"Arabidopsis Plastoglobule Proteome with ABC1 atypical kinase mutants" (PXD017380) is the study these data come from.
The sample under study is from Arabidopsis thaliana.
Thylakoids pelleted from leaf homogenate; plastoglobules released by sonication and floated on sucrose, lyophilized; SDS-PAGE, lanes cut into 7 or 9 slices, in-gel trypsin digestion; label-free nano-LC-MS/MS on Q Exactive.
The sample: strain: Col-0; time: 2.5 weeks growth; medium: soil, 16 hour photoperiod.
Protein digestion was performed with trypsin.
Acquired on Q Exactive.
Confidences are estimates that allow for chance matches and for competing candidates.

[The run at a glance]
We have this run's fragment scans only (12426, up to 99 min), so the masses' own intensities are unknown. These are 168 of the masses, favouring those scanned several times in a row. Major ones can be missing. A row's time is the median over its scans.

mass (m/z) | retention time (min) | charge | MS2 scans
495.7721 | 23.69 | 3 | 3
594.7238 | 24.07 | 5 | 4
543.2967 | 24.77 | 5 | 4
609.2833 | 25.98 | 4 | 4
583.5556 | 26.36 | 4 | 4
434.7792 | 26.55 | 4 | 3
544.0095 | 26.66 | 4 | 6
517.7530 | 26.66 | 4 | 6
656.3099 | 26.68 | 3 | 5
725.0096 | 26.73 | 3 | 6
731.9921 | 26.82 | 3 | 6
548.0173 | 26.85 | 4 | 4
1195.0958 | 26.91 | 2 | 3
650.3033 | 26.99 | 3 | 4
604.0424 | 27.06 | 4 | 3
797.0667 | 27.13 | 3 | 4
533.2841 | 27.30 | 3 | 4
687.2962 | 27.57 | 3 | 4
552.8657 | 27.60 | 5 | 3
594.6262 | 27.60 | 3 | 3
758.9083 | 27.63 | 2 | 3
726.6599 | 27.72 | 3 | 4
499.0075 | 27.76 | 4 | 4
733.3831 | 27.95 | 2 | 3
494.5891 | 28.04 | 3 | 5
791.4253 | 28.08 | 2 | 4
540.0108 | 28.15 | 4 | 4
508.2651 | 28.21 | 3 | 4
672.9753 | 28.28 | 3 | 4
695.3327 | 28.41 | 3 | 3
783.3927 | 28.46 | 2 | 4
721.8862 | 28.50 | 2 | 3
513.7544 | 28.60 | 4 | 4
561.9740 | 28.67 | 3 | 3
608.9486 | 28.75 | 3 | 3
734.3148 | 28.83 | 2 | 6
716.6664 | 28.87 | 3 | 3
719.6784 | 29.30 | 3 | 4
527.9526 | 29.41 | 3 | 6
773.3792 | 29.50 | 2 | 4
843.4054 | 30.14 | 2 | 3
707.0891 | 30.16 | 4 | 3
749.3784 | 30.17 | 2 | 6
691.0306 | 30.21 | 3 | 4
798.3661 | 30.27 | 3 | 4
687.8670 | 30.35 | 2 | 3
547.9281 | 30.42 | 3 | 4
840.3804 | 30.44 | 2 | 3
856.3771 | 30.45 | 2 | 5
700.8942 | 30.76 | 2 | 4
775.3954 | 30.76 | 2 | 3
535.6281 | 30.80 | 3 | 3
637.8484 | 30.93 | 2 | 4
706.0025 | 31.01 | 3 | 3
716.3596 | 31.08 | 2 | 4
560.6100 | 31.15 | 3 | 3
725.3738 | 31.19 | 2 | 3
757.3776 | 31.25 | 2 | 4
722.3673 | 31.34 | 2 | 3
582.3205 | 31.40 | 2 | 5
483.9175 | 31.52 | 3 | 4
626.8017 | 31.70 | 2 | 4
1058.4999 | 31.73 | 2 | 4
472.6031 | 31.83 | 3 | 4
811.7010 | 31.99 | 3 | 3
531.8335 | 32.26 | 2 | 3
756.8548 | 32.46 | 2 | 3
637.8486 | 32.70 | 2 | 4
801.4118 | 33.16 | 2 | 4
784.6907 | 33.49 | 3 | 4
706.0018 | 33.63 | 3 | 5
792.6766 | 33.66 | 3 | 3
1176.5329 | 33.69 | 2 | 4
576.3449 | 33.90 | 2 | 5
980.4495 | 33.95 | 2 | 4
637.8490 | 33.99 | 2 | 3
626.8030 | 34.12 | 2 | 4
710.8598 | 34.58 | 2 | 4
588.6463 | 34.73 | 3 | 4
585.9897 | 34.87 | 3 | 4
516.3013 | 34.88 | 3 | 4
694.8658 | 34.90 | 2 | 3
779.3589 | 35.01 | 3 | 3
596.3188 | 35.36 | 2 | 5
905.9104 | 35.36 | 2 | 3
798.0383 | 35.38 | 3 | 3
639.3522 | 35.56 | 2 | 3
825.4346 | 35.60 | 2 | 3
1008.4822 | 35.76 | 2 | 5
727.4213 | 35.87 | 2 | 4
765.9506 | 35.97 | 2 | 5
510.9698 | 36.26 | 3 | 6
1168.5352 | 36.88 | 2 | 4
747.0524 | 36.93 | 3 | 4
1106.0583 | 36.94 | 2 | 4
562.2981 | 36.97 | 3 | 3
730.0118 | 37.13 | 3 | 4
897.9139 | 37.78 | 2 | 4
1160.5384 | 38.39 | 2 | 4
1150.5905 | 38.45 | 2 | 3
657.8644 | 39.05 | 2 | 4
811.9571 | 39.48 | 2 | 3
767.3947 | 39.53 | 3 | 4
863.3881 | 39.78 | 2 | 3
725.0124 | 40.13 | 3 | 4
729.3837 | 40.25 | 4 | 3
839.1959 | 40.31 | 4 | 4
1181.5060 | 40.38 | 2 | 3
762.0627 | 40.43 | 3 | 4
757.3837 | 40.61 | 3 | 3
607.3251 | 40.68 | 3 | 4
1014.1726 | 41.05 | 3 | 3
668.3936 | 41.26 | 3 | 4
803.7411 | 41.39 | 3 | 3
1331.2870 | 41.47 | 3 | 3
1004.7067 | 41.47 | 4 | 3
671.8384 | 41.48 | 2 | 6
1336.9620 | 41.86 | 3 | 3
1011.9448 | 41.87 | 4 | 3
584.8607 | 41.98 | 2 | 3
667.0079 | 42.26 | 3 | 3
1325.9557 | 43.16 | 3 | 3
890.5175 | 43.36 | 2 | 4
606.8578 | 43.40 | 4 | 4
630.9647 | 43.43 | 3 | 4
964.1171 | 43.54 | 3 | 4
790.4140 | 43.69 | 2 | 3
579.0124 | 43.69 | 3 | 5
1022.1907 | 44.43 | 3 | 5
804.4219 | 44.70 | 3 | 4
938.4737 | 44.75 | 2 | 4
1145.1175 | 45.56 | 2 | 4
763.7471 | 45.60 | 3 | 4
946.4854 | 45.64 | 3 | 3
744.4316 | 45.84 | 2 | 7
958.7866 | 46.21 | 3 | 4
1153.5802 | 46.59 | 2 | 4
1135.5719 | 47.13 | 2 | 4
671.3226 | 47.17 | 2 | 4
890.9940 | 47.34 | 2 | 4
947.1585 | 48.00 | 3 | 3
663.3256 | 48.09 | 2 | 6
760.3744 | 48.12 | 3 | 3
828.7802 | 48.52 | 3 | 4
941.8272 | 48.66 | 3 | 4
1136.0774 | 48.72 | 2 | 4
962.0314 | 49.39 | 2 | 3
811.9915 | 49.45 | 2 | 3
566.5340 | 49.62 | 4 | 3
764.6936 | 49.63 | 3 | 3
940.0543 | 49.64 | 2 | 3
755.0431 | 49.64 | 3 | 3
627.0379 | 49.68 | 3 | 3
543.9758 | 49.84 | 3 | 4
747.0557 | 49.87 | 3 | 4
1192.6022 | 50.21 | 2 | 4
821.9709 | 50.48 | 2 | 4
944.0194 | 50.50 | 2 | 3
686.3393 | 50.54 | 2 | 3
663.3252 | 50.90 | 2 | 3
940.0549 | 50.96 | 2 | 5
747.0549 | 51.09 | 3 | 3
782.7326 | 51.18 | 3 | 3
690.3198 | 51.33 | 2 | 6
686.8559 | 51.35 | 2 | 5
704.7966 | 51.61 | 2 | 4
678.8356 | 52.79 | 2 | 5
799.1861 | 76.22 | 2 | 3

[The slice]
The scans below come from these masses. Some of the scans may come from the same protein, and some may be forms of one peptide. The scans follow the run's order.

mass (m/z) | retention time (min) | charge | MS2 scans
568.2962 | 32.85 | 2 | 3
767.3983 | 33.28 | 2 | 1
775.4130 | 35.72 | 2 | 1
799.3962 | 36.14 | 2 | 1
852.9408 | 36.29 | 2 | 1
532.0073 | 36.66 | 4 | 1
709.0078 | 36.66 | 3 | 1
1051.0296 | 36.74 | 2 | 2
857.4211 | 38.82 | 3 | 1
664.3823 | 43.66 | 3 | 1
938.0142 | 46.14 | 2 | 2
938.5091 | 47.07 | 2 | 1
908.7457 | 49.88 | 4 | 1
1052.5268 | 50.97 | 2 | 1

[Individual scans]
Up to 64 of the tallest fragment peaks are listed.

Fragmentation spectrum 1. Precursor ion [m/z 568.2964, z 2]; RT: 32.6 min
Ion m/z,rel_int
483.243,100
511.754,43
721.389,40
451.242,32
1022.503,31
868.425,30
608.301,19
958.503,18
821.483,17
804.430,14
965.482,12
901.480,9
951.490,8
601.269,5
Best match: IGPM[+15.9949]LNEFAK, confident
Protein: GDSL esterase/lipase ESM1 (ESM1, Q9LJG3)
Matched peaks: y8-CH4SO++ = 451.242, y8++ = 483.243, y9++ = 511.754, internal PM[+15.9949]LNE = 601.269, y5 = 608.301, y6 = 721.389, y7-CH4SO = 804.430, y7 = 868.425, y8-CH4SO = 901.480, y9-CH4SO = 958.503, y8 = 965.482, y9 = 1022.503

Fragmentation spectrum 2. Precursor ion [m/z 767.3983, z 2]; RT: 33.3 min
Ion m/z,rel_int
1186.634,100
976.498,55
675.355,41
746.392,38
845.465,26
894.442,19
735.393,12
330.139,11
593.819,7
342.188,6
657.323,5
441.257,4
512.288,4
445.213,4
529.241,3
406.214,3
Best match: ISM[+15.9949]PIMVAPTAMQK, confident
Protein: Glycolate oxidase 1 (GLO1, Q9LRR9)
Matched peaks: internal PIM = 342.188, y3 = 406.214, internal PIMV = 441.257, b4 = 445.213, internal PIMVA = 512.288, y11++ = 593.819, y6 = 675.355, y7 = 746.392, y8 = 845.465, y9 = 976.498, y11 = 1186.634

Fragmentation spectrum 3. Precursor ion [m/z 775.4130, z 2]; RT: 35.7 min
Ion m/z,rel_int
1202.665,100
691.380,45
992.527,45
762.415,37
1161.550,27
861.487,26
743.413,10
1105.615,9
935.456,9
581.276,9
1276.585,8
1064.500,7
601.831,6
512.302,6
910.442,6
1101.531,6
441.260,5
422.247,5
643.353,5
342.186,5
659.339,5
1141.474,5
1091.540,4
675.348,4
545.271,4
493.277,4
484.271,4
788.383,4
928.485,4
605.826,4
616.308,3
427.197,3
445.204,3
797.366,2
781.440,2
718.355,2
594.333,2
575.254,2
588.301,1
Best match: ISM[+15.9949]PIMVAPTAFQK, confident
Protein: a variant or close relative of Glycolate oxidase 1 (GLO1, Q9LRR9)
Matched peaks: internal PIM = 342.186, y3 = 422.247, b4-H2O = 427.197, b4 = 445.204, y4 = 493.277, internal PTAFQ = 545.271, y5 = 594.333, y11++ = 601.831, y12-CH4SO++ = 643.353, y12++ = 675.348, y6 = 691.380, precursor-CH4SO++ = 743.413, y7 = 762.415, y8 = 861.487, y9 = 992.527, y10 = 1105.615, y11 = 1202.665
Likely interfering peptide: AAEDPEFETFYTK, 2+, precursor 774.35. Ions: y5 = 659.339, y6 = 788.383, y7 = 935.456, y8 = 1064.500, y9 = 1161.550, y10 = 1276.585

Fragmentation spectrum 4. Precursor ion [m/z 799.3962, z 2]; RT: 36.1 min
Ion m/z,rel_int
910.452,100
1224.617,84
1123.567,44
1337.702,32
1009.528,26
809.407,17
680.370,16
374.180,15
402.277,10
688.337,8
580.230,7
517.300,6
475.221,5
Best match: MEITNVTEYDAIAK, confident
Protein: Glycolate oxidase 1 (GLO1, Q9LRR9) (or a close relative)
Matched peaks: b3 = 374.180, y4 = 402.277, b4 = 475.221, y5 = 517.300, y6 = 680.370, b6 = 688.337, y7 = 809.407, y8 = 910.452, y9 = 1009.528, y10 = 1123.567, y11 = 1224.617, y12 = 1337.702

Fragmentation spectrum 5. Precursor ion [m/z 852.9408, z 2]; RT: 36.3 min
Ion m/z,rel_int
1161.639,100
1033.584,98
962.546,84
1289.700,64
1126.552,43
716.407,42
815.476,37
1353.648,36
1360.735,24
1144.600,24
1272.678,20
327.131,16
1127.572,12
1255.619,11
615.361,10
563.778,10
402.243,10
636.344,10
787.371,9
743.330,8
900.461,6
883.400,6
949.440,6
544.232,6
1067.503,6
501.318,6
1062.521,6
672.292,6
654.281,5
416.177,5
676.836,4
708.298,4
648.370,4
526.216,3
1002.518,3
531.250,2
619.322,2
Best match: ADASAQQAFVTNVINR, confident
Protein: GDSL esterase/lipase ESM1 (ESM1, Q9LJG3)
Matched peaks: b4-H2O = 327.131, y3 = 402.243, b5 = 416.177, y4 = 501.318, b6 = 544.232, y5 = 615.361, y11-H2O++ = 636.344, b7-H2O = 654.281, b7 = 672.292, y6 = 716.407, b8 = 743.330, y7 = 815.476, y8 = 962.546, y9 = 1033.584, y10-NH3 = 1144.600, y10 = 1161.639, y11-NH3 = 1272.678, y11 = 1289.700, y12 = 1360.735

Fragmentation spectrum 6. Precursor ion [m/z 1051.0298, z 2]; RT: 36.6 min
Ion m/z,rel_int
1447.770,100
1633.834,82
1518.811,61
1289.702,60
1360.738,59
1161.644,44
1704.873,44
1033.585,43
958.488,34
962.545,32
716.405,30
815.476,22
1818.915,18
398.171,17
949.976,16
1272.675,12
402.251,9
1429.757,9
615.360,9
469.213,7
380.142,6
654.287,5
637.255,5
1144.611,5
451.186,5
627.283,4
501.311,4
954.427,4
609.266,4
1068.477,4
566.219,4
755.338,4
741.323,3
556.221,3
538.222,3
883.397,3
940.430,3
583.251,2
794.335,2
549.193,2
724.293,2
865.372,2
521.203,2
Relative to scan 5, the neutral mass is about 396.18 Da heavier. The peaks in common include scan 5's y5, y6, y7, y8, y9, y10, y11 and y12. Shifted by that mass: that scan's b7 to 1068.477 (b11 here).
Best match: ANPNADASAQQAFVTNVINR, confident
Protein: GDSL esterase/lipase ESM1 (ESM1, Q9LJG3)
Matched peaks: internal PNAD = 398.171, y3 = 402.251, y4 = 501.311, b6-NH3 = 566.219, b6 = 583.251, y5 = 615.360, b7-NH3 = 637.255, b7 = 654.287, y6 = 716.405, b8-NH3 = 724.293, b8 = 741.323, y7 = 815.476, y18-NH3++ = 949.976, y18++ = 958.488, y8 = 962.545, y9 = 1033.585, b11 = 1068.477, y10-NH3 = 1144.611, y10 = 1161.644, y11-NH3 = 1272.675, y11 = 1289.702, y12 = 1360.738, y13-H2O = 1429.757, y13 = 1447.770, y14 = 1518.811, y15 = 1633.834, y16 = 1704.873, y17 = 1818.915

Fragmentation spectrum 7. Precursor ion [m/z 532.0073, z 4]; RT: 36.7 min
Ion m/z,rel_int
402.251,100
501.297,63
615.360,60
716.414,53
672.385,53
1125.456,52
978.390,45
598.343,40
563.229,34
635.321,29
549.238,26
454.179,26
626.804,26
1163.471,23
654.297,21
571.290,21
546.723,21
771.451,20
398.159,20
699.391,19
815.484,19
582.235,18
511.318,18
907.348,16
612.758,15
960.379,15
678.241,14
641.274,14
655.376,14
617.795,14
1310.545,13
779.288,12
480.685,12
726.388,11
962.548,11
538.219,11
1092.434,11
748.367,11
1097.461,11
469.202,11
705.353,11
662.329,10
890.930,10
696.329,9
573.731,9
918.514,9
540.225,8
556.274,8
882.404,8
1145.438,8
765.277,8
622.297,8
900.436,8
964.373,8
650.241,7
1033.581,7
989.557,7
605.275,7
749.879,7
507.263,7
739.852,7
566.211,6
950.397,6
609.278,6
Best match: ANPNADASAQQAFVTNVINR + an aluminium ion in place of three protons (+23.958 Da) (site open), possible
Protein: GDSL esterase/lipase ESM1 (ESM1, Q9LJG3), if the peptide is right
Matched peaks: y3 = 402.251, y5-NH3 = 598.343, y5 = 615.360, b7 = 678.241, y6-NH3 = 699.391, y6 = 716.414, b8 = 765.277, y7 = 815.484, y8 = 962.548, b10 = 964.373, y9 = 1033.581, b11 = 1092.434, b12 = 1163.471, b13 = 1310.545

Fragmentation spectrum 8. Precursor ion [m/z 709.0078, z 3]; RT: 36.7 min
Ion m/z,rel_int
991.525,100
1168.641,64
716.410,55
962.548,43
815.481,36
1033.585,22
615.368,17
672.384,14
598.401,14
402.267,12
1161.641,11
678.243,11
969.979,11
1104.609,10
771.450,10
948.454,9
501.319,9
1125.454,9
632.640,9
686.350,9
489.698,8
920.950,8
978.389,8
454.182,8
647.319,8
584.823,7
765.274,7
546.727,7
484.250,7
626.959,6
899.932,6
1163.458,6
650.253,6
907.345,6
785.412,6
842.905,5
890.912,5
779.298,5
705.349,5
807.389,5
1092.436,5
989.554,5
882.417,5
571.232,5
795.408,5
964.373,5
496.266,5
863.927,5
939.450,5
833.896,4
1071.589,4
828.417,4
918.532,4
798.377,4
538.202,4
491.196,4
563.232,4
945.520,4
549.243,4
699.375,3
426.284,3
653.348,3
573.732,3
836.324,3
Against scan 6, this peptide measures about 23.96 Da heavier. The peaks in common include scan 6's y4, y5, y6, y7, y8, y9 and y10. Shifted by that mass: scan 6's b7 to 678.243, b8 to 765.274, b11 to 1092.436.
Best match: ANPNADASAQQAFVTNVINR and an aluminium ion in place of three protons (+23.958 Da), position not fixed by the fragments, probable
Protein: GDSL esterase/lipase ESM1 (ESM1, Q9LJG3)
Matched peaks: y4 = 501.319, y5 = 615.368, y18+++ = 647.319, a7 = 650.253, b7 = 678.243, y6-NH3 = 699.375, y6 = 716.410, b8 = 765.274, y7 = 815.481, b9 = 836.324, y8-NH3 = 945.520, y8 = 962.548, b10 = 964.373, y9 = 1033.585, b11 = 1092.436, y10 = 1161.641, b12 = 1163.458

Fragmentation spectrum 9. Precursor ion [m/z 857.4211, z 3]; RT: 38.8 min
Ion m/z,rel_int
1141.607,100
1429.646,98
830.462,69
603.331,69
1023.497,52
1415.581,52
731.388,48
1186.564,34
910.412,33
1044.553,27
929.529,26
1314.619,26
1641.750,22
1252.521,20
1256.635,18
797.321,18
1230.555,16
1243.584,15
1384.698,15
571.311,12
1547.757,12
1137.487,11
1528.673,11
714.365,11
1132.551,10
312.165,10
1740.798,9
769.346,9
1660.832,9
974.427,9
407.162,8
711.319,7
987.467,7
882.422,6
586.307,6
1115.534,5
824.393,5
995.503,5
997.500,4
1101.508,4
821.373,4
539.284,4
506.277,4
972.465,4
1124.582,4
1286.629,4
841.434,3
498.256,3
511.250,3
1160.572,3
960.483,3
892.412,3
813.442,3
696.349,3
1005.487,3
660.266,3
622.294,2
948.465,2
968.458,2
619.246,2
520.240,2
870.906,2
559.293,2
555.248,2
Best match: AQEEMAHLLYGADPDVVQPMTVR, confident
Protein: GDSL esterase/lipase ESM1 (ESM1, Q9LJG3)
Matched peaks: y4 = 506.277, internal PDVVQ = 539.284, y10++ = 571.311, y5-NH3 = 586.307, y5 = 603.331, b11++ = 622.294, b6 = 660.266, y6-NH3 = 714.365, y6 = 731.388, b7 = 797.321, b15++ = 821.373, y7 = 830.462, b16++ = 870.906, a8 = 882.422, b8 = 910.412, y8 = 929.529, a9 = 995.503, b9-H2O = 1005.487, b9 = 1023.497, y9 = 1044.553, y10-NH3 = 1124.582, y10 = 1141.607, b10 = 1186.564, b11 = 1243.584, y11 = 1256.635, a12 = 1286.629, b12 = 1314.619, y13 = 1384.698, b13 = 1429.646, y14 = 1547.757, y15 = 1660.832, b16 = 1740.798

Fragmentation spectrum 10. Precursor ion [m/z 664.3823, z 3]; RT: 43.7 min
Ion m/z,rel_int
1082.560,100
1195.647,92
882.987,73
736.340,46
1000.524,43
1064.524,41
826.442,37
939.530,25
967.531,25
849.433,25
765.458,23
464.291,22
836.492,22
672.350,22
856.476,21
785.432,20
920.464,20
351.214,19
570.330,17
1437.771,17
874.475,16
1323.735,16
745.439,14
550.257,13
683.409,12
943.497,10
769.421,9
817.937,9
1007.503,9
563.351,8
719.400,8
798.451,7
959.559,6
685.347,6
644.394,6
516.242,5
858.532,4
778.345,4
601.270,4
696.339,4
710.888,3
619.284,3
Best match: ILIDVNKIDMATTVLGFK, confident
Protein: a variant or close relative of Glycolate oxidase 1 (GLO1, Q9LRR9)
Matched peaks: y4 = 464.291, y5 = 563.351, y13-NH3++ = 710.888, y13++ = 719.400, y7 = 765.458, y15-NH3++ = 817.937, y15++ = 826.442, y8 = 836.492, y16-NH3++ = 874.475, y16++ = 882.987, y17++ = 939.530, y9 = 967.531, y10 = 1082.560, y11 = 1195.647, y12 = 1323.735, y13 = 1437.771

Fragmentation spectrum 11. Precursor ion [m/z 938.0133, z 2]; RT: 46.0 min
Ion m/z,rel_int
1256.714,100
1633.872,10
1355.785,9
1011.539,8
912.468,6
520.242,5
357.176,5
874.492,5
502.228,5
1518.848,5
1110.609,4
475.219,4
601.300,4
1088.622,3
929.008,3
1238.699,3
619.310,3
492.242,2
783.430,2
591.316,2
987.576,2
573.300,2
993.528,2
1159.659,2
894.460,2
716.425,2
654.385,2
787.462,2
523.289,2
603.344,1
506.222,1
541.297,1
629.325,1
Best match: QLDYVPATISALEEVVK, confident
Protein: Glycolate oxidase 1 (GLO1, Q9LRR9) (or a close relative)
Matched peaks: b3 = 357.176, internal DYVP = 475.219, b4-H2O = 502.228, b4 = 520.242, internal PATISA = 541.297, a5 = 591.316, b5-H2O = 601.300, y5 = 603.344, b5 = 619.310, y6 = 716.425, y7 = 787.462, y8 = 874.492, precursor-H2O++ = 929.008, y9 = 987.576, y10 = 1088.622, y11 = 1159.659, y12-H2O = 1238.699, y12 = 1256.714, y13 = 1355.785, y14 = 1518.848, y15 = 1633.872

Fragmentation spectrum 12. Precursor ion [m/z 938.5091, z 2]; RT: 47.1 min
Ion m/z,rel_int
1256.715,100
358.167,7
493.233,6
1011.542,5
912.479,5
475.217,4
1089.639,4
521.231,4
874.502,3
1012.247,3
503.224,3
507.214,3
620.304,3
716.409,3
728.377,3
Compared with scan 11, this peptide measures about 0.99 Da heavier. Recurring here: scan 11's y8 and y12. Shifted by that mass: scan 11's b3 to 358.167, b4 to 521.231, b5 to 620.304.
Best match: Q[+0.9840]LDYVPATISALEEVVK, likely
Protein: Glycolate oxidase 1 (GLO1, Q9LRR9) (or a close relative), if the peptide is right
Matched peaks: b3 = 358.167, a4 = 493.233, b4-H2O = 503.224, b4 = 521.231, b5 = 620.304, y8 = 874.502, y12 = 1256.715

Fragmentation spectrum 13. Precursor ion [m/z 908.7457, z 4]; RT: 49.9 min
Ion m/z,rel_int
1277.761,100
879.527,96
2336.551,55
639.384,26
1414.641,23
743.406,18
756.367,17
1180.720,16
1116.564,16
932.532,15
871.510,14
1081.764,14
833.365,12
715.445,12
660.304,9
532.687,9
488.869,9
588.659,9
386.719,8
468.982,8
Best match: FSDGHIVPDFIADFISIPNGVLPPVLKPGVDISR, possible
Protein: GDSL esterase/lipase ESM1 (ESM1, Q9LJG3), if the peptide is right
Matched peaks: y12++ = 639.384, y7 = 743.406, b7 = 756.367, y8 = 871.510, y17++ = 879.527, y11 = 1180.720, y12 = 1277.761, b13 = 1414.641

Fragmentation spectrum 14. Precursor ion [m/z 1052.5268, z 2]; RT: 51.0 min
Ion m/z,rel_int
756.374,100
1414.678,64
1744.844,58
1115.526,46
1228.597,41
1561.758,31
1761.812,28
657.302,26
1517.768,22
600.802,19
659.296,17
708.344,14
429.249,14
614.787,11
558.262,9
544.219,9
Best match: FSDGHIVPDFIADFISIPN, probable
Protein: GDSL esterase/lipase ESM1 (ESM1, Q9LJG3)
Matched peaks: b5 = 544.219, b10++ = 558.262, b6 = 657.302, b7 = 756.374, b10 = 1115.526, b11 = 1228.597, b13 = 1414.678, b14 = 1561.758

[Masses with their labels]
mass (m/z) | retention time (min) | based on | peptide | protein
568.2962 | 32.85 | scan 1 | IGPM[+15.9949]LNEFAK | ESM1
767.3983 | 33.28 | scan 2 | ISM[+15.9949]PIMVAPTAMQK | GLO1
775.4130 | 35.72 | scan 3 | ISM[+15.9949]PIMVAPTAFQK | a variant or close relative of GLO1
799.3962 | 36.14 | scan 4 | MEITNVTEYDAIAK | GLO1 (or a close relative)
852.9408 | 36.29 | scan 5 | ADASAQQAFVTNVINR | ESM1
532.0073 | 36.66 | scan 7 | ANPNADASAQQAFVTNVINR plus an aluminium ion in place of three protons (+23.958 Da), site not determined (only a guess) | ESM1, if the peptide is right
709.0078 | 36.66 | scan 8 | ANPNADASAQQAFVTNVINR with an aluminium ion in place of three protons (+23.958 Da); the site is not settled | ESM1
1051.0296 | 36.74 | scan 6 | ANPNADASAQQAFVTNVINR | ESM1
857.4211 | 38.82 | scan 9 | AQEEMAHLLYGADPDVVQPMTVR | ESM1
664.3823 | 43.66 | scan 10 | ILIDVNKIDMATTVLGFK | a variant or close relative of GLO1
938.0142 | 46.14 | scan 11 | QLDYVPATISALEEVVK | GLO1 (or a close relative)
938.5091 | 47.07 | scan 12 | Q[+0.9840]LDYVPATISALEEVVK (uncertain) | GLO1 (or a close relative), if the peptide is right
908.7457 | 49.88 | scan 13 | FSDGHIVPDFIADFISIPNGVLPPVLKPGVDISR (uncertain) | ESM1, if the peptide is right
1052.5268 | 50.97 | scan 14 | FSDGHIVPDFIADFISIPN | ESM1

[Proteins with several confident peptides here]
- Scans 1, 5, 6, 8, 9 and 14: 5 peptides of GDSL esterase/lipase ESM1 (ESM1, Q9LJG3). These scans cover residues 77-95, 170-189, 244-253 and 332-354 of its 392 residues. Scans 7 and 13 may belong here too.
- Scans 2, 3, 4, 10 and 11: 5 peptides of Glycolate oxidase 1 (GLO1, Q9LRR9) or of its close relatives. Scan 12 may belong here too.